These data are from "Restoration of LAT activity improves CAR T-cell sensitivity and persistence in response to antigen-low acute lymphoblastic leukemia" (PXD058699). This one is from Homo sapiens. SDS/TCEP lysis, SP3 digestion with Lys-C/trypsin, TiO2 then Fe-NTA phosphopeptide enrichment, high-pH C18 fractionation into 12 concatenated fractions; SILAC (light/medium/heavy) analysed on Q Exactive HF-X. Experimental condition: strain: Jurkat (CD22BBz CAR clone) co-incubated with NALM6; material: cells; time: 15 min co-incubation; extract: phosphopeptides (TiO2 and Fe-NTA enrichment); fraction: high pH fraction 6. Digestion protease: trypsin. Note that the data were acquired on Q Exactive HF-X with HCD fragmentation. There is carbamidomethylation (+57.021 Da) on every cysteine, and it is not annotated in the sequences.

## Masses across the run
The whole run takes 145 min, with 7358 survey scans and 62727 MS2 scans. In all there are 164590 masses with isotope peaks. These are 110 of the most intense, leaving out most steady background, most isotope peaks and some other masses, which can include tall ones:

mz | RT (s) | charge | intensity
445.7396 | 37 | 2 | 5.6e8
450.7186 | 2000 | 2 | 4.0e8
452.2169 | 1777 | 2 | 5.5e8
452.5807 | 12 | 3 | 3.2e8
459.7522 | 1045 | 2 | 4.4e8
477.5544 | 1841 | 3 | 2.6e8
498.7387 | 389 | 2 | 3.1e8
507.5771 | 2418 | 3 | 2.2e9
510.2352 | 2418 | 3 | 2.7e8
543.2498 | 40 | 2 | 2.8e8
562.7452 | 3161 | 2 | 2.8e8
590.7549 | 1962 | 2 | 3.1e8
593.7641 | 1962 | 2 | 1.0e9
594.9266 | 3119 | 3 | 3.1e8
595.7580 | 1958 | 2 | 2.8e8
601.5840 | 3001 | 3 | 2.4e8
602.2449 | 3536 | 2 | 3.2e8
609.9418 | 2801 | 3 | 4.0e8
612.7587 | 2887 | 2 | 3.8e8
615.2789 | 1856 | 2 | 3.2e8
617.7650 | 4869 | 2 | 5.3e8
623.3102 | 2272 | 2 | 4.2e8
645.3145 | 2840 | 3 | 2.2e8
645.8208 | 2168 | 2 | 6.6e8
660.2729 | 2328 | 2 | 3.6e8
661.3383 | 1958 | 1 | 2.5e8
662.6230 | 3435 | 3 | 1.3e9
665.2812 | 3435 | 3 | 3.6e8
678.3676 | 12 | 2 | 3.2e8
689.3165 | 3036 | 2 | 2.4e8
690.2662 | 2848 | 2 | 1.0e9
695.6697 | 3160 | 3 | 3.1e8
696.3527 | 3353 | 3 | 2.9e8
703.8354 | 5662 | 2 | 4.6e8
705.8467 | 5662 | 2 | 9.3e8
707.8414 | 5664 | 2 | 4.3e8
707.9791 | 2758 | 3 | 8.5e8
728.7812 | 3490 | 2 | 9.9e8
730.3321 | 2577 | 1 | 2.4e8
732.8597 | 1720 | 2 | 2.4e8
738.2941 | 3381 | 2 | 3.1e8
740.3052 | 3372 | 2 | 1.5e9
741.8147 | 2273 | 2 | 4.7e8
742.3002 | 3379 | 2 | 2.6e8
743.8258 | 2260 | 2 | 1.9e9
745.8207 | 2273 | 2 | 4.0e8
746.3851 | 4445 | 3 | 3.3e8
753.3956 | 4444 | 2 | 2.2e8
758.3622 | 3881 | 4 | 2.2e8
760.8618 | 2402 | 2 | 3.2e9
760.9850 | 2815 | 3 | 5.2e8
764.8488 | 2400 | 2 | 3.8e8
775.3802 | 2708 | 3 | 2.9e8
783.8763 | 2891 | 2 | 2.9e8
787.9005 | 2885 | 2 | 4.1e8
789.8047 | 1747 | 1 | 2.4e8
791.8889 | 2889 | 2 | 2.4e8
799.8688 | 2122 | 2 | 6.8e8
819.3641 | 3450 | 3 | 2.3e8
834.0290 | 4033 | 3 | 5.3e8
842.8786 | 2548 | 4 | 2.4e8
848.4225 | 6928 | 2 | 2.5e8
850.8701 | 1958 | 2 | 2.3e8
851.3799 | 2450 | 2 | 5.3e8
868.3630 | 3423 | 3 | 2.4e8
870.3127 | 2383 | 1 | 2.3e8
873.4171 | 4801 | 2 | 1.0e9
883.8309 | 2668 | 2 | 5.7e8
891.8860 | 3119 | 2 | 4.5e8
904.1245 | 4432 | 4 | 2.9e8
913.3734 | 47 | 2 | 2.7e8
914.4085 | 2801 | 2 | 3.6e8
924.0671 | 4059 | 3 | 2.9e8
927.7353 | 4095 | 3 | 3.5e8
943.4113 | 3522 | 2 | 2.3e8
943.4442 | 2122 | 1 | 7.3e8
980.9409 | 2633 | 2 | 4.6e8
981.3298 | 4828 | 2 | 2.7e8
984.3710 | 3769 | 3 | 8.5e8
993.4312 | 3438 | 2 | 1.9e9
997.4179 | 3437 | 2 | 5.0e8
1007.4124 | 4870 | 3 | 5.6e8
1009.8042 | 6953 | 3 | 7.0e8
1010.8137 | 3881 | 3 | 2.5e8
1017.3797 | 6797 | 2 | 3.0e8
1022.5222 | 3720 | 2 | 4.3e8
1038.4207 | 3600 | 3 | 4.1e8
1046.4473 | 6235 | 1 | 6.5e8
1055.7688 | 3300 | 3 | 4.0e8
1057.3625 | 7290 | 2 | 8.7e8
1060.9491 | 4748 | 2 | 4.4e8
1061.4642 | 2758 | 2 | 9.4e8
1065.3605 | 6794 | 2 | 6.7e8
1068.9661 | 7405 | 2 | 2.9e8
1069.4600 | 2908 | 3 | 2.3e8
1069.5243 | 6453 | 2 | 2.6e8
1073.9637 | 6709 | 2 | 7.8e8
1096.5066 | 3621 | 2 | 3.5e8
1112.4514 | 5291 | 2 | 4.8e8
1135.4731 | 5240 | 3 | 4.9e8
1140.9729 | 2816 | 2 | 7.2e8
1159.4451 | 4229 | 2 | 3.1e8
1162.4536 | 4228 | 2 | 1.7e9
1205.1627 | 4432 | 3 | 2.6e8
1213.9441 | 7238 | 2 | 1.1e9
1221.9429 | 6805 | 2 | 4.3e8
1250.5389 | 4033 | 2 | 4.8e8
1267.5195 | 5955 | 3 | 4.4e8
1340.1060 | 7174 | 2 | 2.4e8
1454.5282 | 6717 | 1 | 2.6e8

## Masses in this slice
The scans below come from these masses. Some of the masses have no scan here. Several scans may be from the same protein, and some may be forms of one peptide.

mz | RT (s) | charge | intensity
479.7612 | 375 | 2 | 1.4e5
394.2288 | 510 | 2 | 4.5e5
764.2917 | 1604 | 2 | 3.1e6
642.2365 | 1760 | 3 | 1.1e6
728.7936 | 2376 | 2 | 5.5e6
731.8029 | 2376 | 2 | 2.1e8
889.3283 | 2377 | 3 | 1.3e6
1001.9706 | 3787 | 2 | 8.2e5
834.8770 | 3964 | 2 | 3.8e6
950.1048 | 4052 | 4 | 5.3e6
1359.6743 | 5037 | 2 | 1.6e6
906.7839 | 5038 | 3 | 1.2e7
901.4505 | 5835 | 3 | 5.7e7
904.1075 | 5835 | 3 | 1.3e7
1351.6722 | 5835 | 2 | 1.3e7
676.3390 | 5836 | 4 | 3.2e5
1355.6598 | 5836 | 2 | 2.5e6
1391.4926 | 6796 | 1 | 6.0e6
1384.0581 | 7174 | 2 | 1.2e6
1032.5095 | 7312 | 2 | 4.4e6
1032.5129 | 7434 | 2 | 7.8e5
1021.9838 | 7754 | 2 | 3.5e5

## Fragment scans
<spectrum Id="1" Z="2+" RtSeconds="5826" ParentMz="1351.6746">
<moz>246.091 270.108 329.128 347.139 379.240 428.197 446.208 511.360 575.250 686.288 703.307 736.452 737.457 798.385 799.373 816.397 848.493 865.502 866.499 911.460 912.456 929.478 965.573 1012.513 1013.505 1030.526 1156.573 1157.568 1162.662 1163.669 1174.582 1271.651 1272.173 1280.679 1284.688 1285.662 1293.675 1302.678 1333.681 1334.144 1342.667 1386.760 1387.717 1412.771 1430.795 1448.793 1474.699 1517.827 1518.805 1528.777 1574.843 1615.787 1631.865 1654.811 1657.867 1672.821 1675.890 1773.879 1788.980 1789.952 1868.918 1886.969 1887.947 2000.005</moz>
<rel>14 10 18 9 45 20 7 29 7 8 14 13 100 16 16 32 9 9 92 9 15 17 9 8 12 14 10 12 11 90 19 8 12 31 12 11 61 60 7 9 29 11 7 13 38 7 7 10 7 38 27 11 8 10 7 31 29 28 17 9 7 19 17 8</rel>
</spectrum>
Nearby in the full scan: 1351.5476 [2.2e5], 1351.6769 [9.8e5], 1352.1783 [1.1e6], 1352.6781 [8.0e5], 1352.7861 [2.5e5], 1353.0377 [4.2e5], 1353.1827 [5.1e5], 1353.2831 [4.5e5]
Fragment matches: 379.240 = y3 +PTR(+6.02); 511.360 = y4 +K(+4.03); 737.457 = y6 +PE; 866.499 = y7 +E; 965.573 = y8 +V; 1163.669 = y10 +PT; 1528.777 = y13 +PTS(+79.97); 1615.787 = y14 +S; 1672.821 = y15 +G; 1773.879 = y16 +T; 1886.969 = y17 +L; 246.091 = b2 +NM; 347.139 = b3 +T; 446.208 = b4 +V; 575.250 = b5 +E; 703.307 = b6 +Q; 816.397 = b7 +L; 929.478 = b8 +L; 1030.526 = b9 +T; 1174.582 = b11 +GS; 848.493 = y7-H2O; 1430.795 = y13-H3PO4; 1517.827 = y14-H3PO4; 1574.843 = y15-H3PO4; 1654.811 = y15-H2O; 1675.890 = y16-H3PO4; 1788.980 = y17-H3PO4; 329.128 = b3-H2O; 428.197 = b4-H2O; 686.288 = b6-NH3; 798.385 = b7-H2O; 799.373 = b7-NH3; 911.460 = b8-H2O; 912.456 = b8-NH3; 1012.513 = b9-H2O; 1013.505 = b9-NH3; 1156.573 = b11-H2O; 1302.678 = prec-H3PO4 2+; 1342.667 = prec-H2O 2+; 1157.568 = b11-H2O 13C
Sequences that fit:
* NMTVEQLLTGSPTS(+79.97)PTVEPEK(+4.03)PTR(+6.02), 95%
Source protein: (E3-independent) E2 ubiquitin-conjugating enzyme (UBE2O, Q9C0C9)

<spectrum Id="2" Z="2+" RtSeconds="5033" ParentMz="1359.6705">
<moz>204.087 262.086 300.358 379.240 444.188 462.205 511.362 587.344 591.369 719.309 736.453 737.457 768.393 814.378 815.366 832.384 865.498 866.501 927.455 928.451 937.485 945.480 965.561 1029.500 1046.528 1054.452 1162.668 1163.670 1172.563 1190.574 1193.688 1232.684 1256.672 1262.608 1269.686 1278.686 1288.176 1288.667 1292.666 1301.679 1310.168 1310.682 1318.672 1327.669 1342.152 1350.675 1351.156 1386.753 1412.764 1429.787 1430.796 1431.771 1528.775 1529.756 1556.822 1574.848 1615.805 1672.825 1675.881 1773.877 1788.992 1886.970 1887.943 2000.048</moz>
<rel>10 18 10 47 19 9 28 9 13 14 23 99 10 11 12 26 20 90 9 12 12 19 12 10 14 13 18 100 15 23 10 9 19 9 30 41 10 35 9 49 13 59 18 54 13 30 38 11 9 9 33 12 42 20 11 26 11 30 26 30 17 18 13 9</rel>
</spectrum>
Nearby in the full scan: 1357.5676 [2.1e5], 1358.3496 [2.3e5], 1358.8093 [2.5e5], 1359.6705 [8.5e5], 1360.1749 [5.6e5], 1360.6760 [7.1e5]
Relative to scan 1, this peptide measures about 15.99 Da heavier. The peaks in common include scan 1's y7, y8, y10, y13, y14, y15, y16 and y17. Shifted by that mass: scan 1's b2 to 262.086, b4 to 462.205, b6 to 719.309, b7 to 832.384, b8 to 945.480.
Fragment matches: 379.240 = y3 +PTR(+6.02); 511.362 = y4 +K(+4.03); 737.457 = y6 +PE; 866.501 = y7 +E; 965.561 = y8 +V; 1163.670 = y10 +PT; 1528.775 = y13 +PTS(+79.97); 1615.805 = y14 +S; 1672.825 = y15 +G; 1773.877 = y16 +T; 1886.970 = y17 +L; 2000.048 = y18 +L; 262.086 = b2 +NM(+15.99); 462.205 = b4 +TV; 719.309 = b6 +EQ; 832.384 = b7 +L; 945.480 = b8 +L; 1046.528 = b9 +T; 1190.574 = b11 +GS; 1232.684 = y11-H3PO4; 1430.796 = y13-H3PO4; 1574.848 = y15-H3PO4; 1675.881 = y16-H3PO4; 1788.992 = y17-H3PO4; 444.188 = b4-H2O; 768.393 = b7-CH4SO; 814.378 = b7-H2O; 815.366 = b7-NH3; 927.455 = b8-H2O; 928.451 = b8-NH3; 1029.500 = b9-NH3; 1172.563 = b11-H2O; 1310.682 = prec-H3PO4 2+; 1327.669 = prec-CH4SO 2+; 1350.675 = prec-H2O 2+; 1351.156 = prec-NH3 2+
Sequences that fit:
* NM(+15.99)TVEQLLTGSPTS(+79.97)PTVEPEK(+4.03)PTR(+6.02), 98%
Source protein: (E3-independent) E2 ubiquitin-conjugating enzyme (UBE2O, Q9C0C9)

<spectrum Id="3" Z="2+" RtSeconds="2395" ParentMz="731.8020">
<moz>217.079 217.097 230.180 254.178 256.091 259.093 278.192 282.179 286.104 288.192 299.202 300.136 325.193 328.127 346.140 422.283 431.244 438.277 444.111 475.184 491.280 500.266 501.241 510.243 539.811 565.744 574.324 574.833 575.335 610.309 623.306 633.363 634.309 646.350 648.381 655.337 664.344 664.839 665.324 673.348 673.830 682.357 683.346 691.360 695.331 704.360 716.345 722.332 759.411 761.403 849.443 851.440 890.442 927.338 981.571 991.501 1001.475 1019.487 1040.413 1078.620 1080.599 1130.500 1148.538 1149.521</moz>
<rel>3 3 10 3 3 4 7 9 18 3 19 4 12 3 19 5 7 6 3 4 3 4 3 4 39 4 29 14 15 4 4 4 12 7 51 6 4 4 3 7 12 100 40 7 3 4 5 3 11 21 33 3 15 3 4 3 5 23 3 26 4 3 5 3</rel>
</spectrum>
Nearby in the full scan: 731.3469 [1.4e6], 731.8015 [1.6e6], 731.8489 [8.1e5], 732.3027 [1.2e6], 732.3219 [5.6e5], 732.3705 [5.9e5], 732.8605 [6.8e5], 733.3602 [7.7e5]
Fragment matches: 325.193 = y3 +GSR(+6.02); 438.277 = y4 +L; 575.335 = y5 +H; 761.403 = y7 +GE; 890.442 = y8 +E; 1019.487 = y9 +E; 510.243 = y9 2+; 1148.538 = y10 +E; 444.111 = b3 +S(+79.97)FE; 1001.475 = y9-H2O; 501.241 = y9-H2O 2+; 217.097 = b2-H3PO4; 346.140 = b3-H3PO4; 475.184 = b4-H3PO4; 927.338 = b8-H3PO4
Sequences that fit:
* S(+79.97)FEEEGEHLGSR(+6.02), 99%
Source protein: Oxysterol-binding protein-related protein 1 (OSBPL1A, Q9BXW6)

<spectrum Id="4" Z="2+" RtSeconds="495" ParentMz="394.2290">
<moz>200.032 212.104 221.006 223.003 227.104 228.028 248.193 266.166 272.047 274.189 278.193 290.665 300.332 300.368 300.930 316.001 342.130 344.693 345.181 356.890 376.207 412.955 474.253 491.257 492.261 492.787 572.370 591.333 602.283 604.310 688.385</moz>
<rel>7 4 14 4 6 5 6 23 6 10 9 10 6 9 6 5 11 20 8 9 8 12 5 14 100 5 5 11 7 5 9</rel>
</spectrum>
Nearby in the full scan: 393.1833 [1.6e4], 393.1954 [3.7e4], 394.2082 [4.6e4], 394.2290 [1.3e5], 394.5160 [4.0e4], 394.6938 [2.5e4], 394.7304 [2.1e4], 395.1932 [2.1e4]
Fragment matches: 266.166 = y2 +DK(+4.03); 492.261 = y4 +PE; 591.333 = y5 +V; 688.385 = y6 +P; 344.693 = y6 2+; 474.253 = y4-H2O; 227.104 = internal PE; 342.130 = internal PED
Sequences that fit:
* VPVPEDK(+4.03), 98%
Source protein: ATP synthase peripheral stalk subunit d, mitochondrial (ATP5PD, O75947)

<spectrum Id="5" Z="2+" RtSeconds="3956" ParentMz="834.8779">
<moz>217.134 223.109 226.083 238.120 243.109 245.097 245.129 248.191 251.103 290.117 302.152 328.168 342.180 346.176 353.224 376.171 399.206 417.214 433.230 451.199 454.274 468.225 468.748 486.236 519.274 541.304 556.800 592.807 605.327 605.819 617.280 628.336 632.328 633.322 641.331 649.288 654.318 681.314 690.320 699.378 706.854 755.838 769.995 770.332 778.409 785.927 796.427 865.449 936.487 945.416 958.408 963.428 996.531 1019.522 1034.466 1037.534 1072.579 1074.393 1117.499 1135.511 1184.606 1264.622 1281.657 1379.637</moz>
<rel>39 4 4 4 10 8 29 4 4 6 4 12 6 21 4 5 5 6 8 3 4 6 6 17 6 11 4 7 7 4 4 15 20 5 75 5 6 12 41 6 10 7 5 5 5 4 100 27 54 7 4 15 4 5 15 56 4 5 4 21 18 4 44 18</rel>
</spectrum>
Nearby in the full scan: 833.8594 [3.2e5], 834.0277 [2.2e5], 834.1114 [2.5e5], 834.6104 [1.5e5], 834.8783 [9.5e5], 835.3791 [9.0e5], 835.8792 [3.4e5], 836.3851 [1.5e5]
Fragment matches: 353.224 = y3 +TAR(+6.02); 454.274 = y4 +T; 541.304 = y5 +S; 628.336 = y6 +S; 699.378 = y7 +A; 796.427 = y8 +P; 963.428 = y9 +S(+79.97); 1034.466 = y10 +A; 1135.511 = y11 +T; 1379.637 = y13 +PF; 690.320 = y13 2+; 755.838 = y14 2+ +M; 290.117 = b3 +SAM; 778.409 = y8-H2O; 865.449 = y9-H3PO4; 945.416 = y9-H2O; 433.230 = y9-H3PO4 2+; 936.487 = y10-H3PO4; 468.748 = y10-H3PO4 2+; 1037.534 = y11-H3PO4; 519.274 = y11-H3PO4 2+; 1184.606 = y12-H3PO4; 592.807 = y12-H3PO4 2+; 1281.657 = y13-H3PO4; 641.331 = y13-H3PO4 2+; 681.314 = y13-H2O 2+; 706.854 = y14-H3PO4 2+; 617.280 = b6-H2O; 1117.499 = b12-H3PO4; 217.134 = internal PF-CO; 245.129 = internal PF; 328.168 = internal PFT-H2O; 346.176 = internal PFT; 376.171 = internal MPF; 417.214 = internal PFTA
Sequences that fit:
* SAMPFTAS(+79.97)PASSTTAR(+6.02), 99%
Source protein: PDZ and LIM domain protein 1 (PDLIM1, O00151)

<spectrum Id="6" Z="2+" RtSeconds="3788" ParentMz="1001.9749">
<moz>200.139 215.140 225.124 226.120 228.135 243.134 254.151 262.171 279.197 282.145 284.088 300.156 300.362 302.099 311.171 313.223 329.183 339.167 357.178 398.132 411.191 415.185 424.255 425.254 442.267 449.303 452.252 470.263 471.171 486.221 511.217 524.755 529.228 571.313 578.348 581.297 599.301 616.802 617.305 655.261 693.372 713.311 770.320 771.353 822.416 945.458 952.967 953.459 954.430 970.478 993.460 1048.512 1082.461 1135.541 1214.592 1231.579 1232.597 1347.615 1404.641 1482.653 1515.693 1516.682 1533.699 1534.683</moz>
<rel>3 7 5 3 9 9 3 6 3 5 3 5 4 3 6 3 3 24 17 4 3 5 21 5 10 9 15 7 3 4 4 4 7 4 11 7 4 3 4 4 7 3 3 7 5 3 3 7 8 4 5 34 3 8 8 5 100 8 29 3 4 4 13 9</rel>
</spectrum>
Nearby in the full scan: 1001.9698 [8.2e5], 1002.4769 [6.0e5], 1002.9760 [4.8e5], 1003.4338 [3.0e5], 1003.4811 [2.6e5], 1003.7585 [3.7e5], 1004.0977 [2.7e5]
Fragment matches: 279.197 = y2 +QK(+4.03); 449.303 = y4 +GI; 578.348 = y5 +E; 693.372 = y6 +D; 822.416 = y7 +E; 1048.512 = y9 +PE; 524.755 = y9 2+; 1135.541 = y10 +S; 1232.597 = y11 +P; 616.802 = y11 2+; 1347.615 = y12 +D; 1404.641 = y13 +G; 1533.699 = y14 +E; 243.134 = b2 +EL; 300.156 = b3 +G; 357.178 = b4 +G; 470.263 = b5 +L; 599.301 = b6 +E; 771.353 = b8 +GD; 262.171 = y2-NH3; 1214.592 = y11-H2O; 225.124 = b2-H2O; 282.145 = b3-H2O; 339.167 = b4-H2O; 452.252 = b5-H2O; 581.297 = b6-H2O; 215.140 = a2; 329.183 = a4; 442.267 = a5; 571.313 = a6; 993.460 = prec-NH3 2+; 228.135 = internal LGG; 284.088 = internal EGD-H2O; 302.099 = internal EGD; 411.191 = internal PSPE; 415.185 = internal LEGD; 471.171 = internal PEED; 655.261 = internal PSPEED; 617.305 = y11 2+ 13C
Sequences that fit:
* ELGGLEGDPSPEEDEGIQK(+4.03), 99%
Source protein: Protein canopy homolog 3 (CNPY3, Q9BT09)

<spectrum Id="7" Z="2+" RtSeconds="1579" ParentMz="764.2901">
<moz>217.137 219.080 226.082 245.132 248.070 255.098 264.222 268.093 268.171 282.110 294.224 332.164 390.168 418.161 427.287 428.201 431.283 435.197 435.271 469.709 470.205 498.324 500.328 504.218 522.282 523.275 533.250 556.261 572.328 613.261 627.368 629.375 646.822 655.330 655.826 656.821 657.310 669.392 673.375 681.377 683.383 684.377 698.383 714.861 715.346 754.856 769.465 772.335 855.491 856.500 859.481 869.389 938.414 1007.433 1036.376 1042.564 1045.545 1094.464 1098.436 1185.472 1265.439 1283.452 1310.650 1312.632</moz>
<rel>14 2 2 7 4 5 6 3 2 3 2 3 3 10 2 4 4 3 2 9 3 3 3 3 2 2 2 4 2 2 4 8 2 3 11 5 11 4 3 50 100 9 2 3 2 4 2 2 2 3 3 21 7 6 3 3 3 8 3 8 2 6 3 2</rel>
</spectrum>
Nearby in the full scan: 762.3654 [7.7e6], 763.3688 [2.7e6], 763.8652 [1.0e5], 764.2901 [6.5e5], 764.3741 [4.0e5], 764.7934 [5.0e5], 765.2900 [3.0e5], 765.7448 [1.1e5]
Fragment matches: 268.171 = y2 +SR(+6.02); 428.201 = y3 +C; 556.261 = y4 +Q; 657.310 = y5 +T; 772.335 = y6 +D; 869.389 = y7 +P; 435.197 = y7 2+; 1036.376 = y8 +S(+79.97); 1283.452 = y10 +SC; 245.132 = b2 +IM; 332.164 = b3 +S; 938.414 = y8-H3PO4; 469.709 = y8-H3PO4 2+; 1098.436 = y9-H3PO4; 1185.472 = y10-H3PO4; 1265.439 = y10-H2O; 217.137 = a2
Sequences that fit:
* IMSCS(+79.97)PDTQCSR(+6.02), 99%
Source protein: (E3-independent) E2 ubiquitin-conjugating enzyme (UBE2O, Q9C0C9)

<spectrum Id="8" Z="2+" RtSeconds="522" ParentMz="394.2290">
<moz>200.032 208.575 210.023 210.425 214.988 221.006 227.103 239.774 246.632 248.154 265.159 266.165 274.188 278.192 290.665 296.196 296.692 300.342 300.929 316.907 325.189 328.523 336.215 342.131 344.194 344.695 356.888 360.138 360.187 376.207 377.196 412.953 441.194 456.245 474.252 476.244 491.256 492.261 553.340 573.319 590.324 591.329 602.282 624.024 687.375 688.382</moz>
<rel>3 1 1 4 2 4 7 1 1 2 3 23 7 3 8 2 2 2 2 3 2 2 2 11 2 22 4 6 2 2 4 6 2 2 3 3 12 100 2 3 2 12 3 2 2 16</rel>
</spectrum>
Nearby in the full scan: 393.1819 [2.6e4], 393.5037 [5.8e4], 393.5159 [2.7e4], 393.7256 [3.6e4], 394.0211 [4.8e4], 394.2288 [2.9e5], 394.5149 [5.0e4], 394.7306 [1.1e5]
The same precursor as scan 4 and at about the same time. Recurring here: scan 4's y2, y4, y5, y6 and y6 2+.
Fragment matches: 266.165 = y2 +DK(+4.03); 492.261 = y4 +PE; 246.632 = y4 2+; 591.329 = y5 +V; 688.382 = y6 +P; 344.695 = y6 2+; 296.196 = b3 +VPV; 248.154 = y2-H2O; 377.196 = y3-H2O; 474.252 = y4-H2O; 573.319 = y5-H2O; 227.103 = internal PE; 342.131 = internal PED
Sequences that fit:
* VPVPEDK(+4.03), 95%
Source protein: ATP synthase peripheral stalk subunit d, mitochondrial (ATP5PD, O75947)

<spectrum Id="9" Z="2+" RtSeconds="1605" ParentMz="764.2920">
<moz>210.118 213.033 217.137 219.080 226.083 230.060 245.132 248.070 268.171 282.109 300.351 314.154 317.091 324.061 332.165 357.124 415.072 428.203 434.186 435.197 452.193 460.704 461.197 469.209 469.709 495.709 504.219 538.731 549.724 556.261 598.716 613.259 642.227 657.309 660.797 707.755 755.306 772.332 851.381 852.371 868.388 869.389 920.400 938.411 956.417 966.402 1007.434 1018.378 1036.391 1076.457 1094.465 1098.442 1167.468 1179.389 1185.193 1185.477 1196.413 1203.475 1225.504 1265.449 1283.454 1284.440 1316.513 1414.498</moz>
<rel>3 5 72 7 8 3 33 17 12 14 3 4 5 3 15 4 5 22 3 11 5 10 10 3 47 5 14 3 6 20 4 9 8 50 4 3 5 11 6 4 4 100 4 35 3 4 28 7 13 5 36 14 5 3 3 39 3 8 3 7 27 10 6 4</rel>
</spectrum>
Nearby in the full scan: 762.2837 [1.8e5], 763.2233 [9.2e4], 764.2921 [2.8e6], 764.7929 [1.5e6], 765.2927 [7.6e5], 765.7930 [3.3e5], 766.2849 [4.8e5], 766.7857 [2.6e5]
The same precursor as scan 7 and at about the same time. Recurring here: that scan's y3, y4, y5, y6, y7, y7 2+, y8 and y10.
Fragment matches: 268.171 = y2 +SR(+6.02); 428.203 = y3 +C; 556.261 = y4 +Q; 657.309 = y5 +T; 772.332 = y6 +D; 869.389 = y7 +P; 435.197 = y7 2+; 1036.391 = y8 +S(+79.97); 1196.413 = y9 +C; 598.716 = y9 2+; 1283.454 = y10 +S; 642.227 = y10 2+; 1414.498 = y11 +M; 707.755 = y11 2+; 245.132 = b2 +IM; 332.165 = b3 +S; 755.306 = y6-NH3; 851.381 = y7-H2O; 852.371 = y7-NH3; 938.411 = y8-H3PO4; 1018.378 = y8-H2O; 469.709 = y8-H3PO4 2+; 1098.442 = y9-H3PO4; 1179.389 = y9-NH3; 549.724 = y9-H3PO4 2+; 1185.477 = y10-H3PO4; 1265.449 = y10-H2O; 1316.513 = y11-H3PO4; 314.154 = b3-H2O; 217.137 = a2; 219.080 = internal MS; 230.060 = internal SC-H2O; 248.070 = internal SC; 415.072 = internal SCS(+79.97)
Sequences that fit:
* IMSCS(+79.97)PDTQCSR(+6.02), 99%
Source protein: (E3-independent) E2 ubiquitin-conjugating enzyme (UBE2O, Q9C0C9)

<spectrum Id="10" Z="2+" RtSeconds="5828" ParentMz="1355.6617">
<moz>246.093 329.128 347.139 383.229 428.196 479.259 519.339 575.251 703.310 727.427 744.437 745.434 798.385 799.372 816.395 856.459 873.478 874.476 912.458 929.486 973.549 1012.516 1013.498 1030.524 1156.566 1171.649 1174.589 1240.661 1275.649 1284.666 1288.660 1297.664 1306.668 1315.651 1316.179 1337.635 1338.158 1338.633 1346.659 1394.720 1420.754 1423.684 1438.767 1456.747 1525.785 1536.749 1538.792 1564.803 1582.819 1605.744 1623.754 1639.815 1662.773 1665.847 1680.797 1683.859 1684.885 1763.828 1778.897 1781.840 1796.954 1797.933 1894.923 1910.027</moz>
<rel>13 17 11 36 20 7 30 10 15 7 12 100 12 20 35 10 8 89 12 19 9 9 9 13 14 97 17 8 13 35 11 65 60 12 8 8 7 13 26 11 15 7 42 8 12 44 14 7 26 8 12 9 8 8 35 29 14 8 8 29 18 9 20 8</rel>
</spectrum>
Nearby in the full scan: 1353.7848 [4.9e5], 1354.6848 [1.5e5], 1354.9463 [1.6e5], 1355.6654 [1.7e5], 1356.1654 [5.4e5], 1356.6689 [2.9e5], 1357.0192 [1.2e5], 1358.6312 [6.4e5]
Fragment matches: 856.459 = y7; 1240.661 = y11; 1438.767 = y13 +PT; 1525.785 = y14 +S; 1582.819 = y15 +G; 1683.859 = y16 +T; 1796.954 = y17 +L; 1910.027 = y18 +L; 1420.754 = y13-H2O; 1564.803 = y15-H2O; 1665.847 = y16-H2O
Sequences that fit:
* NM(+15.99)T(+79.97)VEQLLTGSPTSPTVEPEKPTR as its M+2 isotope, 85%
* another sequence or form, 15%
Source protein: (E3-independent) E2 ubiquitin-conjugating enzyme (UBE2O, Q9C0C9)

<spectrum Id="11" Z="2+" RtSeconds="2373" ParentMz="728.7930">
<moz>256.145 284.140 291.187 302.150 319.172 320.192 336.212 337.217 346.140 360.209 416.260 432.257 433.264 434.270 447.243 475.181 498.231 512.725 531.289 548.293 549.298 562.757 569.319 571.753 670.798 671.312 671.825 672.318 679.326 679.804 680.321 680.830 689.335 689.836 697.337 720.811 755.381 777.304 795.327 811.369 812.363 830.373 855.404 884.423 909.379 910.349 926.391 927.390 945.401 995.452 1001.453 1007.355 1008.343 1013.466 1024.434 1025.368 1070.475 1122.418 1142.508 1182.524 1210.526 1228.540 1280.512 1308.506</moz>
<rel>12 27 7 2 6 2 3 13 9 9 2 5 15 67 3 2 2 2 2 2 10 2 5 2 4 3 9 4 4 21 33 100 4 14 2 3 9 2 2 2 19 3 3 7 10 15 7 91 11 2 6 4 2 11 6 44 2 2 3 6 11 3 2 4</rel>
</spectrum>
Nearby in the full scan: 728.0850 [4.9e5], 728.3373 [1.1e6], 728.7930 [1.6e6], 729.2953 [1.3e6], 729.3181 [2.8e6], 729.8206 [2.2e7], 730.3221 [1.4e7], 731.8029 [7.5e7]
Compared with scan 3, this peptide measures about 6.02 Da lighter. Moved by the same mass: that scan's y3 to 319.172, y4 to 432.257, y5 to 569.319, y7 to 755.381, y8 to 884.423.
Fragment matches: 319.172 = y3 +GSR; 432.257 = y4 +L; 569.319 = y5 +H; 755.381 = y7 +GE; 884.423 = y8 +E; 1013.466 = y9 +E; 1142.508 = y10 +E; 571.753 = y10 2+; 302.150 = y3-NH3; 995.452 = y9-H2O; 498.231 = y9-H2O 2+; 562.757 = y10-H2O 2+; 346.140 = b3-H3PO4; 475.181 = b4-H3PO4; 679.804 = prec-H3PO4 2+
Sequences that fit:
* S(+79.97)FEEEGEHLGSR, 90%
Source protein: Oxysterol-binding protein-related protein 1 (OSBPL1A, Q9BXW6)

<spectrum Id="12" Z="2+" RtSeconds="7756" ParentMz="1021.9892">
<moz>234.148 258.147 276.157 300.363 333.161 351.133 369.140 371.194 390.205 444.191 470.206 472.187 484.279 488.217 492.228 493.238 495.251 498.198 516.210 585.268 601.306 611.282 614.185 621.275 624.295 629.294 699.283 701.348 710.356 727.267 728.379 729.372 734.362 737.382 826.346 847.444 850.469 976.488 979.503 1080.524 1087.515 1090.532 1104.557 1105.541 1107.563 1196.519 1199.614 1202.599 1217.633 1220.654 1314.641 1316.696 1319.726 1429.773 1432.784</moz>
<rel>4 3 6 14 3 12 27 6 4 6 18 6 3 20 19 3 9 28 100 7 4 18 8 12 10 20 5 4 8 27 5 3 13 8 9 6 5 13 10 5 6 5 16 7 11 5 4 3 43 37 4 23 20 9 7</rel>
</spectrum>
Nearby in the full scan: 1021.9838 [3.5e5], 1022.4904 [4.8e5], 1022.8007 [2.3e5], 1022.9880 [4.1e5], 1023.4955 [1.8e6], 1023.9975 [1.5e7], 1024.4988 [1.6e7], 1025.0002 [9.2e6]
Fragment matches: 276.157 = y2 +EK; 492.228 = y4 +SE; 621.275 = y5 +E; 734.362 = y6 +L; 847.444 = y7 +I; 976.488 = y8 +E; 1104.557 = y9 +Q; 1217.633 = y10 +L; 1316.696 = y11 +V; 1429.773 = y12 +L; 614.185 = b5; 727.267 = b6 +L; 826.346 = b7 +V; 1196.519 = b10 +LQE; 258.147 = y2-H2O; 1087.515 = y9-NH3; 1199.614 = y10-H2O; 369.140 = b4-H3PO4; 516.210 = b5-H3PO4; 629.294 = b6-H3PO4; 371.194 = internal LQE; 484.279 = internal LQEI
Sequences that fit:
* (-17.03)-QSTS(+79.97)FLVLQEILESEEK, 60%
* (-17.03)-QST(+79.97)SFLVLQEILESEEK, 20%
* (-17.03)-QS(+79.97)TSFLVLQEILESEEK, 20%
Source protein: PDZ and LIM domain protein 1 (PDLIM1, O00151)

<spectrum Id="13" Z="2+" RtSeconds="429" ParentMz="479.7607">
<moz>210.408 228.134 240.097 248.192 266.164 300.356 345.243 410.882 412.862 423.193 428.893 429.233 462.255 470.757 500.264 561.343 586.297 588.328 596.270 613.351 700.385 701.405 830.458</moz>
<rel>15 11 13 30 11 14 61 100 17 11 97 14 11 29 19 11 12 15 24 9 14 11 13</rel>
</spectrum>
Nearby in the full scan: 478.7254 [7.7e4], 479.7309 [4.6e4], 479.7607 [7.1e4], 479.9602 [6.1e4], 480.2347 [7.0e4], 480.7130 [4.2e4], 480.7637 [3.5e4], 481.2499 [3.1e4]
Fragment matches: 248.192 = y2 +PK(+4.03); 345.243 = y3 +P; 588.328 = y5 +NE; 701.405 = y6 +L; 830.458 = y7 +E; 240.097 = b2-H2O; 596.270 = b5-H2O; 470.757 = prec-H2O 2+
Sequences that fit:
* QELNEPPK(+4.03), 99%
Source protein: PDZ and LIM domain protein 1 (PDLIM1, O00151)

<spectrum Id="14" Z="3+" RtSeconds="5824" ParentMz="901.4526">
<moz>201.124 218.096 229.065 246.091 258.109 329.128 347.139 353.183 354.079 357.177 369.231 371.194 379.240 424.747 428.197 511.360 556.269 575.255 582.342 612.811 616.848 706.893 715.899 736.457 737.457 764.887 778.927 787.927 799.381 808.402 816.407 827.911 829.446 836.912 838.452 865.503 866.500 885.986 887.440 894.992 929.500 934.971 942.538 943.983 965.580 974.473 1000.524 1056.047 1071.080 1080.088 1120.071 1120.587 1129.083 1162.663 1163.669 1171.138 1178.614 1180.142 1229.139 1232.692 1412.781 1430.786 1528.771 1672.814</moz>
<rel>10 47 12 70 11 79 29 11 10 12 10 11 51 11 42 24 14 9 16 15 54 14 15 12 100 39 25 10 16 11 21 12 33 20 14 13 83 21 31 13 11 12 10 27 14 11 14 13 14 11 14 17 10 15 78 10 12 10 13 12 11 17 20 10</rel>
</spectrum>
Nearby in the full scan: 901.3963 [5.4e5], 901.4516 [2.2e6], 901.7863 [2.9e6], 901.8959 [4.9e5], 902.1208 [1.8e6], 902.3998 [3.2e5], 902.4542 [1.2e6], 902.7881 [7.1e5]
Same neutral mass as scan 1, in a different charge state and at about the same time. Recurring here: scan 1's y3, y4, y6, y7, y8, y10, y13 and y15.
Fragment matches: 379.240 = y3 +PTR(+6.02); 511.360 = y4 +K(+4.03); 737.457 = y6 +PE; 369.231 = y6 2+; 866.500 = y7 +E; 965.580 = y8 +V; 1163.669 = y10 +PT; 582.342 = y10 2+; 1528.771 = y13 +PTS(+79.97); 764.887 = y13 2+; 808.402 = y14 2+ +S; 1672.814 = y15 +G; 836.912 = y15 2+; 887.440 = y16 2+ +T; 943.983 = y17 2+ +L; 1000.524 = y18 2+ +L; 1129.083 = y20 2+ +EQ; 1178.614 = y21 2+ +V; 1229.139 = y22 2+ +T; 246.091 = b2 +NM; 347.139 = b3 +T; 575.255 = b5 +VE; 816.407 = b7 +QL; 424.747 = y7-H2O 2+; 1232.692 = y11-H3PO4; 616.848 = y11-H3PO4 2+; 1430.786 = y13-H3PO4; 715.899 = y13-H3PO4 2+; 787.927 = y15-H3PO4 2+; 827.911 = y15-H2O 2+; 838.452 = y16-H3PO4 2+; 894.992 = y17-H3PO4 2+; 934.971 = y17-H2O 2+; 1056.047 = y19-NH3 2+; 1080.088 = y20-H3PO4 2+; 1120.071 = y20-H2O 2+; 1180.142 = y22-H3PO4 2+; 229.065 = b2-NH3; 329.128 = b3-H2O; 428.197 = b4-H2O; 218.096 = a2; 201.124 = internal TV; 258.109 = internal EQ; 353.183 = internal EQL-H2O; 357.177 = internal VEQ; 371.194 = internal EQL
Sequences that fit:
* NMTVEQLLTGSPTS(+79.97)PTVEPEK(+4.03)PTR(+6.02), 99%
Source protein: (E3-independent) E2 ubiquitin-conjugating enzyme (UBE2O, Q9C0C9)

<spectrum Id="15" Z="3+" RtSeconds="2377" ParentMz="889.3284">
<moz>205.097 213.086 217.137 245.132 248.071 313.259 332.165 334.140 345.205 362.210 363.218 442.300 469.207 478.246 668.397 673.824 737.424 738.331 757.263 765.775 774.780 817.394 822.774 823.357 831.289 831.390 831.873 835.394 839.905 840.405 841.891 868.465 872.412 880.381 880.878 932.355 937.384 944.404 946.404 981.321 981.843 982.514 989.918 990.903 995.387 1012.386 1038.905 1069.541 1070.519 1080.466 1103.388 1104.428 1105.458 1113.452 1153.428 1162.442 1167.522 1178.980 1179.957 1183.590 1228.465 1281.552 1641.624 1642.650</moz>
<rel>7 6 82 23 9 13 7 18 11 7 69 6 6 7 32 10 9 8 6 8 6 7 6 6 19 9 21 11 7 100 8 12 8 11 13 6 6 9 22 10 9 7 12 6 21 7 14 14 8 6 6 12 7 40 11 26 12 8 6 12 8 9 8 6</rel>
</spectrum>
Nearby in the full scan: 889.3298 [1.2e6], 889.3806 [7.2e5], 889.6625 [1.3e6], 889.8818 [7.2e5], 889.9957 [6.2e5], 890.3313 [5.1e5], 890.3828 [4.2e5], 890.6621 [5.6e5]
Fragment matches: 363.218 = y3 +PDK(+4.03); 478.246 = y4 +D; 738.331 = y6 +ME; 245.132 = b2 +IM; 332.165 = b3 +S; 345.205 = y3-H2O; 944.404 = y8-H3PO4; 995.387 = y16-H3PO4 2+; 1038.905 = y17-H3PO4 2+; 1162.442 = b10-H2O; 1103.388 = b18-H3PO4 2+; 217.137 = a2
Sequences that fit:
* IMSCSPDTQCS(+79.97)R(+6.02)DHS(+79.97)MEDPDK(+4.03), 85%
* another sequence or form, 15%
Source protein: (E3-independent) E2 ubiquitin-conjugating enzyme (UBE2O, Q9C0C9)

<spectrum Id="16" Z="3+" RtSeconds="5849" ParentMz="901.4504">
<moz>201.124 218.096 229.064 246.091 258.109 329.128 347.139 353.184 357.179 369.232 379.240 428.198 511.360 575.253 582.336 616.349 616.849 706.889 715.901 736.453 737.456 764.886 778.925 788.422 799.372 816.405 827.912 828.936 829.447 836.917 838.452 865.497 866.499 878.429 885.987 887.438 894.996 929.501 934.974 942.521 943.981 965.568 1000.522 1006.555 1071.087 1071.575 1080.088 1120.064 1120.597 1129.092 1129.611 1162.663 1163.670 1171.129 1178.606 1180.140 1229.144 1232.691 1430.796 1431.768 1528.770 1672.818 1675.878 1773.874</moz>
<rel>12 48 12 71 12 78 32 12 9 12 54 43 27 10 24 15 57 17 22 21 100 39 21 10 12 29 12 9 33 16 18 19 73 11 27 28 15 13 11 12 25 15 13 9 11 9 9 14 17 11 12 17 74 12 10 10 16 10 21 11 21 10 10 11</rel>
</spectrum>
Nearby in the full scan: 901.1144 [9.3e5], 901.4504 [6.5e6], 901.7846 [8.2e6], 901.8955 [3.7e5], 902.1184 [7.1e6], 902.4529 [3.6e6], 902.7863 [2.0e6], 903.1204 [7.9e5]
Same neutral mass as scan 1, in a different charge state and at about the same time. Shared peaks include scan 1's y4, y6, y7, y8, y10, y13, y15 and y16.
Fragment matches: 379.240 = y3 +PTR(+6.02); 511.360 = y4 +K(+4.03); 737.456 = y6 +PE; 369.232 = y6 2+; 866.499 = y7 +E; 965.568 = y8 +V; 1163.670 = y10 +PT; 582.336 = y10 2+; 1528.770 = y13 +PTS(+79.97); 764.886 = y13 2+; 1672.818 = y15 +GS; 836.917 = y15 2+; 1773.874 = y16 +T; 887.438 = y16 2+; 943.981 = y17 2+ +L; 1000.522 = y18 2+ +L; 1178.606 = y21 2+ +VEQ; 246.091 = b2 +NM; 347.139 = b3 +T; 575.253 = b5 +VE; 1232.691 = y11-H3PO4; 616.849 = y11-H3PO4 2+; 1430.796 = y13-H3PO4; 715.901 = y13-H3PO4 2+; 827.912 = y15-H2O 2+; 838.452 = y16-H3PO4 2+; 878.429 = y16-H2O 2+; 894.996 = y17-H3PO4 2+; 934.974 = y17-H2O 2+; 1080.088 = y20-H3PO4 2+; 1120.064 = y20-H2O 2+; 1129.611 = y21-H3PO4 2+; 1180.140 = y22-H3PO4 2+; 229.064 = b2-NH3; 329.128 = b3-H2O; 428.198 = b4-H2O; 799.372 = b7-NH3; 218.096 = a2; 201.124 = internal TV; 258.109 = internal EQ; 357.179 = internal VEQ
Sequences that fit:
* NMTVEQLLTGSPTS(+79.97)PTVEPEK(+4.03)PTR(+6.02), 99%
Source protein: (E3-independent) E2 ubiquitin-conjugating enzyme (UBE2O, Q9C0C9)

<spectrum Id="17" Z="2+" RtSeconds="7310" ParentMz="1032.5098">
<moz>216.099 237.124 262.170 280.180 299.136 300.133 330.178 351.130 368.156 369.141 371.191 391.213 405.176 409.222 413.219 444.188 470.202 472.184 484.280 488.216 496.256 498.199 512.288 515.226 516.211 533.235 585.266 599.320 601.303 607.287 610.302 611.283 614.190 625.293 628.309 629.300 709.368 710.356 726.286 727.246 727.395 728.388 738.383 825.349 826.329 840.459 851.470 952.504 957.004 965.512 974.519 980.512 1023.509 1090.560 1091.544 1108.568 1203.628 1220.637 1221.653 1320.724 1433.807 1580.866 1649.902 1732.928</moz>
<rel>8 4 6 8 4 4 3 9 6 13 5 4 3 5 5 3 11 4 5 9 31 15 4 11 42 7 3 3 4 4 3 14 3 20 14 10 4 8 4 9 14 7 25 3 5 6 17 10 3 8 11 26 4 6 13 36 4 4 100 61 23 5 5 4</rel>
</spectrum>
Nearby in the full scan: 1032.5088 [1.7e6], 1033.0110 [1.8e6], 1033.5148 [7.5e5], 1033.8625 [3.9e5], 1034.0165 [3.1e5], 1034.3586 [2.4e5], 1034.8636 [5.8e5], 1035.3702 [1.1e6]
Fragment matches: 280.180 = y2 +EK(+4.03); 409.222 = y3 +E; 496.256 = y4 +S; 625.293 = y5 +E; 738.383 = y6 +L; 851.470 = y7 +I; 980.512 = y8 +E; 1108.568 = y9 +Q; 1221.653 = y10 +L; 1320.724 = y11 +V; 1433.807 = y12 +L; 1580.866 = y13 +F; 216.099 = b2 +QS; 262.170 = y2-H2O; 391.213 = y3-H2O; 607.287 = y5-H2O; 1090.560 = y9-H2O; 1091.544 = y9-NH3; 1203.628 = y10-H2O; 1649.902 = y14-H3PO4; 299.136 = b3-H2O; 533.235 = b5-H3PO4; 614.190 = b5-NH3; 726.286 = b6-H2O; 825.349 = b7-H2O; 826.329 = b7-NH3; 1023.509 = prec-H2O 2+; 371.191 = internal LQE; 484.280 = internal LQEI
Sequences that fit:
* QSTS(+79.97)FLVLQEILESEEK(+4.03), 75%
* QST(+79.97)SFLVLQEILESEEK(+4.03), 20%
Source protein: PDZ and LIM domain protein 1 (PDLIM1, O00151)

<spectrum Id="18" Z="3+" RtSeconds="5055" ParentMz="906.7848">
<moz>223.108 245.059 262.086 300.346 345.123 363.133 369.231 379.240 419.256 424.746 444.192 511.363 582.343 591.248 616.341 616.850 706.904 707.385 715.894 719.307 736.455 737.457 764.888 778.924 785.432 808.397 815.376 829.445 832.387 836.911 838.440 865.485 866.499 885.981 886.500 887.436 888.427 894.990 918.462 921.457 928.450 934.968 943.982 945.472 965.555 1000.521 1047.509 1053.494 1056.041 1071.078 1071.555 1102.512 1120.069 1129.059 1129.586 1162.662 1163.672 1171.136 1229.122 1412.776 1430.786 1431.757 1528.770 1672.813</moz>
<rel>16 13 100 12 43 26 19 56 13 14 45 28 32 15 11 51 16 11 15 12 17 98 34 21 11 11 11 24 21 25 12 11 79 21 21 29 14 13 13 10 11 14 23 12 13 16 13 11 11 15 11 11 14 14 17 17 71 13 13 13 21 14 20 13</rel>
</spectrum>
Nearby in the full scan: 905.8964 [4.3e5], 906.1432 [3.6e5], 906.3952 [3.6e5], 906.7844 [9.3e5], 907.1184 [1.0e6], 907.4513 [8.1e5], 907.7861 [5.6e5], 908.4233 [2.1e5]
The same neutral mass as scan 2, at another charge and at about the same time. Recurring here: that scan's y3, y4, y6, y7, y8, y10, y13 and y15.
Fragment matches: 379.240 = y3 +PTR(+6.02); 511.363 = y4 +K(+4.03); 737.457 = y6 +PE; 369.231 = y6 2+; 866.499 = y7 +E; 965.555 = y8 +V; 1163.672 = y10 +PT; 582.343 = y10 2+; 1528.770 = y13 +PTS(+79.97); 764.888 = y13 2+; 808.397 = y14 2+ +S; 1672.813 = y15 +G; 836.911 = y15 2+; 887.436 = y16 2+ +T; 943.982 = y17 2+ +L; 1000.521 = y18 2+ +L; 1129.059 = y20 2+ +EQ; 1229.122 = y22 2+ +TV; 262.086 = b2 +NM(+15.99); 363.133 = b3 +T; 591.248 = b5 +VE; 719.307 = b6 +Q; 832.387 = b7 +L; 945.472 = b8 +L; 424.746 = y7-H2O 2+; 616.850 = y11-H3PO4 2+; 1430.786 = y13-H3PO4; 715.894 = y13-H3PO4 2+; 838.440 = y16-H3PO4 2+; 894.990 = y17-H3PO4 2+; 934.968 = y17-H2O 2+; 1056.041 = y19-NH3 2+; 1120.069 = y20-H2O 2+; 245.059 = b2-NH3; 345.123 = b3-H2O; 444.192 = b4-H2O; 815.376 = b7-NH3; 928.450 = b8-NH3
Sequences that fit:
* NM(+15.99)TVEQLLTGSPTS(+79.97)PTVEPEK(+4.03)PTR(+6.02), 95%
Source protein: (E3-independent) E2 ubiquitin-conjugating enzyme (UBE2O, Q9C0C9)

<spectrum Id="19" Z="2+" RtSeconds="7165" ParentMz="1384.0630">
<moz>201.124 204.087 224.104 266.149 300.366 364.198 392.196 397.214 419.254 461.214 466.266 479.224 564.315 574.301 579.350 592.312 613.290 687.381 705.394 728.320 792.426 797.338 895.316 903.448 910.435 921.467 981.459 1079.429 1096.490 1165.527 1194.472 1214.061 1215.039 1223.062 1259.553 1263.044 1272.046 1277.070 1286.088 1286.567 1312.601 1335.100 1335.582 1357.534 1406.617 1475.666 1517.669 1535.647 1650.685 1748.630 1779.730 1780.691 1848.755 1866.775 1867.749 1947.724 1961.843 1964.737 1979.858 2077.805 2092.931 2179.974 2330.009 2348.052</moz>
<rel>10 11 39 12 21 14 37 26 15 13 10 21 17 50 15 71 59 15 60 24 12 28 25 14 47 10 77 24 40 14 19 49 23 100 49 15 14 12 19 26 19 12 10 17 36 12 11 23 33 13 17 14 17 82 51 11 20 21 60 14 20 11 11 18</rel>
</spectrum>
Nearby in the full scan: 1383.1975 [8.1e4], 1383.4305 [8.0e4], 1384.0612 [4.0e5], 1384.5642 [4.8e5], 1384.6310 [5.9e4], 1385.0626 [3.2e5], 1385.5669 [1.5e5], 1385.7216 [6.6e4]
Fragment matches: 397.214 = y3 +SER(+6.02); 613.290 = y5 +SE; 728.320 = y6 +D; 895.316 = y7 +S(+79.97); 1079.429 = y9 +AL; 1194.472 = y10 +D; 1357.534 = y11 +Y; 1748.630 = y14 +DEF; 1964.737 = y16 +SE; 2077.805 = y17 +L; 1272.046 = y22 2+; 797.338 = y7-H3PO4; 910.435 = y8-H3PO4; 981.459 = y9-H3PO4; 1096.490 = y10-H3PO4; 1259.553 = y11-H3PO4; 1406.617 = y12-H3PO4; 1535.647 = y13-H3PO4; 1650.685 = y14-H3PO4; 1779.730 = y15-H3PO4; 1866.775 = y16-H3PO4; 1947.724 = y16-NH3; 1979.858 = y17-H3PO4; 2092.931 = y18-H3PO4; 2179.974 = y19-H3PO4; 2348.052 = y21-H3PO4; 1223.062 = y22-H3PO4 2+; 1263.044 = y22-H2O 2+; 224.104 = b3-H3PO4; 392.196 = b5-H3PO4; 479.224 = b6-H3PO4; 592.312 = b7-H3PO4; 705.394 = b8-H3PO4; 792.426 = b9-H3PO4; 921.467 = b10-H3PO4; 1165.527 = b12-H3PO4; 1312.601 = b13-H3PO4; 1475.666 = b14-H3PO4; 201.124 = internal SI; 266.149 = internal PPA; 466.266 = internal PPASI; 579.350 = internal PPASIL
Sequences that fit:
* GS(+79.97)PPASILSEDEFYDALS(+79.97)DSESER(+6.02), 99%
Source protein: Oxysterol-binding protein-related protein 1 (OSBPL1A, Q9BXW6)

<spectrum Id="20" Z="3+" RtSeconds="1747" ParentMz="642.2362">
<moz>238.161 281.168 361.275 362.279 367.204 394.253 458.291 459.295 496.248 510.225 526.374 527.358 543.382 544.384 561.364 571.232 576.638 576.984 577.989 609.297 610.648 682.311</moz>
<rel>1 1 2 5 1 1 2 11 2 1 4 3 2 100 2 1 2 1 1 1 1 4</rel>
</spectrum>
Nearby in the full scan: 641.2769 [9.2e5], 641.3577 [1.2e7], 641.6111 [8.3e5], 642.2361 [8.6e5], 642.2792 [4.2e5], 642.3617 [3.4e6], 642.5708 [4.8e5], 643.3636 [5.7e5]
Fragment matches: 238.161 = y2 +GR(+6.02); 367.204 = y3 +E; 496.248 = y4 +E; 682.311 = y6 +GE
Sequences that fit:
* LIHGEDS(+79.97)DS(+79.97)EGEEEGR(+6.02), 80%
* another sequence or form, 20%
Source protein: (E3-independent) E2 ubiquitin-conjugating enzyme (UBE2O, Q9C0C9), if the peptide is right

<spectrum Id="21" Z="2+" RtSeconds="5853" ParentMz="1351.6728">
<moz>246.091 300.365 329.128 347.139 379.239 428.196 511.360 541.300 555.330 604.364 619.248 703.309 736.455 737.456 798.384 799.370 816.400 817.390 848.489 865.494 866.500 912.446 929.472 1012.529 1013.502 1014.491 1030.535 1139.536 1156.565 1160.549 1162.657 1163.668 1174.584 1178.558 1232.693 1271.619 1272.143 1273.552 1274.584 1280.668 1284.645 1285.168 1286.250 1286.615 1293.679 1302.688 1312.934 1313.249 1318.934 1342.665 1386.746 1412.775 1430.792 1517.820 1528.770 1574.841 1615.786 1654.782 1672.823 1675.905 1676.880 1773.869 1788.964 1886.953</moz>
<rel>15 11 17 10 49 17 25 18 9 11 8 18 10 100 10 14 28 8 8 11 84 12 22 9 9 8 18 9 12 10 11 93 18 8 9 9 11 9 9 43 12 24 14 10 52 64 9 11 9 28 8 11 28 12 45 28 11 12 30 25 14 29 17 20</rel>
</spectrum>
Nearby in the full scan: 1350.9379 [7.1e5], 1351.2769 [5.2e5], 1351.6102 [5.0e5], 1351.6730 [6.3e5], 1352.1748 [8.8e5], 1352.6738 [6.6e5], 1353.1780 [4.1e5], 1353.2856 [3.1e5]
Same neutral mass as scan 16, at another charge and at about the same time. Recurring here: scan 16's y3, y4, y6, y7, y10, y13, y15 and y16.
Fragment matches: 379.239 = y3 +PTR(+6.02); 511.360 = y4 +K(+4.03); 737.456 = y6 +PE; 866.500 = y7 +E; 1163.668 = y10 +PTV; 1528.770 = y13 +PTS(+79.97); 1615.786 = y14 +S; 1672.823 = y15 +G; 1773.869 = y16 +T; 1886.953 = y17 +L; 246.091 = b2 +NM; 347.139 = b3 +T; 703.309 = b6 +VEQ; 816.400 = b7 +L; 929.472 = b8 +L; 1030.535 = b9 +T; 1174.584 = b11 +GS; 848.489 = y7-H2O; 1232.693 = y11-H3PO4; 1430.792 = y13-H3PO4; 1517.820 = y14-H3PO4; 1574.841 = y15-H3PO4; 1675.905 = y16-H3PO4; 1788.964 = y17-H3PO4; 329.128 = b3-H2O; 428.196 = b4-H2O; 798.384 = b7-H2O; 799.370 = b7-NH3; 912.446 = b8-NH3; 1013.502 = b9-NH3; 1156.565 = b11-H2O; 1302.688 = prec-H3PO4 2+; 1342.665 = prec-H2O 2+
Sequences that fit:
* NMTVEQLLTGSPTS(+79.97)PTVEPEK(+4.03)PTR(+6.02), 98%
Source protein: (E3-independent) E2 ubiquitin-conjugating enzyme (UBE2O, Q9C0C9)

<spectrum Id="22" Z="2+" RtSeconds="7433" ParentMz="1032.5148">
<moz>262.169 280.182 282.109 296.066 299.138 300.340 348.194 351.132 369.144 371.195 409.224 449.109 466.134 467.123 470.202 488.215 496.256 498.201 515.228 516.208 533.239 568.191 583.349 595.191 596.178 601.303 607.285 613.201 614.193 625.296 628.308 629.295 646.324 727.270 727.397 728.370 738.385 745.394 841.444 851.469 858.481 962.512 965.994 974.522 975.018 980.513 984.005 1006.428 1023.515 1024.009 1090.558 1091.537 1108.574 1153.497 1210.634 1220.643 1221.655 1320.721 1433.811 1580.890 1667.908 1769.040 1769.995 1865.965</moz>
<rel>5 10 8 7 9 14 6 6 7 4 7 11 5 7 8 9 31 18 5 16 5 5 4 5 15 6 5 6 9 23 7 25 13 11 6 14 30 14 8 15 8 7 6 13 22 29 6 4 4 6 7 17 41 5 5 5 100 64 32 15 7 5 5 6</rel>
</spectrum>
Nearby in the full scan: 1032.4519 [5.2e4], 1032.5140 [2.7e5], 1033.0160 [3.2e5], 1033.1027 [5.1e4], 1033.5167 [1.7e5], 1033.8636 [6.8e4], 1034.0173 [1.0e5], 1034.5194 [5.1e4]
Fragment matches: 280.182 = y2 +EK(+4.03); 409.224 = y3 +E; 496.256 = y4 +S; 625.296 = y5 +E; 738.385 = y6 +L; 851.469 = y7 +I; 980.513 = y8 +E; 1108.574 = y9 +Q; 1221.655 = y10 +L; 1320.721 = y11 +V; 1433.811 = y12 +L; 1580.890 = y13 +F; 1667.908 = y14 +S; 296.066 = b2 +QS(+79.97); 262.169 = y2-H2O; 607.285 = y5-H2O; 962.512 = y8-H2O; 1090.558 = y9-H2O; 1091.537 = y9-NH3; 299.138 = b3-H3PO4; 466.134 = b4-H2O; 467.123 = b4-NH3; 533.239 = b5-H3PO4; 613.201 = b5-H2O; 614.193 = b5-NH3; 646.324 = b6-H3PO4; 727.270 = b6-NH3; 745.394 = b7-H3PO4; 858.481 = b8-H3PO4; 1023.515 = prec-H2O 2+; 1024.009 = prec-NH3 2+; 348.194 = internal SFL; 371.195 = internal LQE
Sequences that fit:
* QS(+79.97)TSFLVLQEILESEEK(+4.03), 95%
Source protein: PDZ and LIM domain protein 1 (PDLIM1, O00151)

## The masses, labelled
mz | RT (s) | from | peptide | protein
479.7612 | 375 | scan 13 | QELNEPPK(+4.03) | PDLIM1
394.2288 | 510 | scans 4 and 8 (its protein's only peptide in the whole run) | VPVPEDK(+4.03) | ATP5PD (rests on one peptide)
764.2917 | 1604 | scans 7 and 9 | IMSCS(+79.97)PDTQCSR(+6.02) | UBE2O
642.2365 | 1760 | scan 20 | LIHGEDS(+79.97)DS(+79.97)EGEEEGR(+6.02) (uncertain) | UBE2O, if the peptide is right
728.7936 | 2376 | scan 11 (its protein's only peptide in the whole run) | S(+79.97)FEEEGEHLGSR | OSBPL1A (rests on one peptide)
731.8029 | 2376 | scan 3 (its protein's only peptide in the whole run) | S(+79.97)FEEEGEHLGSR(+6.02) | OSBPL1A (rests on one peptide)
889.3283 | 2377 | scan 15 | IMSCSPDTQCS(+79.97)R(+6.02)DHS(+79.97)MEDPDK(+4.03) | UBE2O
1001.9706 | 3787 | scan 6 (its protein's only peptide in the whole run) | ELGGLEGDPSPEEDEGIQK(+4.03) | CNPY3 (rests on one peptide)
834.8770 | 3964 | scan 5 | SAMPFTAS(+79.97)PASSTTAR(+6.02) | PDLIM1
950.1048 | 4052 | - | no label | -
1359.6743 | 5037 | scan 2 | NM(+15.99)TVEQLLTGSPTS(+79.97)PTVEPEK(+4.03)PTR(+6.02) | UBE2O
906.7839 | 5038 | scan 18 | NM(+15.99)TVEQLLTGSPTS(+79.97)PTVEPEK(+4.03)PTR(+6.02) | UBE2O
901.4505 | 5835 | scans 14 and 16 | NMTVEQLLTGSPTS(+79.97)PTVEPEK(+4.03)PTR(+6.02) | UBE2O
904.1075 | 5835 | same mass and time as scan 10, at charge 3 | NM(+15.99)T(+79.97)VEQLLTGSPTSPTVEPEKPTR as its M+2 isotope | UBE2O
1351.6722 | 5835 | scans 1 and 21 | NMTVEQLLTGSPTS(+79.97)PTVEPEK(+4.03)PTR(+6.02) | UBE2O
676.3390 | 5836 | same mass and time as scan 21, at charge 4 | NMTVEQLLTGSPTS(+79.97)PTVEPEK(+4.03)PTR(+6.02) | UBE2O
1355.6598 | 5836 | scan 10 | NM(+15.99)T(+79.97)VEQLLTGSPTSPTVEPEKPTR as its M+2 isotope | UBE2O
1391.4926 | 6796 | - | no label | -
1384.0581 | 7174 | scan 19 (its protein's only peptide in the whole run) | GS(+79.97)PPASILSEDEFYDALS(+79.97)DSESER(+6.02) | OSBPL1A (rests on one peptide)
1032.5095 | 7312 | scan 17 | QSTS(+79.97)FLVLQEILESEEK(+4.03) (site uncertain) | PDLIM1
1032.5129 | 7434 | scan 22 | QS(+79.97)TSFLVLQEILESEEK(+4.03) | PDLIM1
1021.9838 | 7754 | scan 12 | (-17.03)-QSTS(+79.97)FLVLQEILESEEK (site uncertain) | PDLIM1

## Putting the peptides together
- Scans 1, 2, 7, 9, 10, 14, 15, 16, 18 and 21: 3 peptides of (E3-independent) E2 ubiquitin-conjugating enzyme (UBE2O, Q9C0C9). These scans cover residues 397-417 and 826-849 of its 1292 residues. Scan 20 may belong here too.
- Scans 3, 11 and 19: 2 peptides of Oxysterol-binding protein-related protein 1 (OSBPL1A, Q9BXW6). These scans cover residues 464-487 and 499-510 of its 950 residues.
- Scans 5, 12, 13, 17 and 22: 3 peptides of PDZ and LIM domain protein 1 (PDLIM1, O00151). These scans cover residues 123-138 and 204-228 of its 329 residues.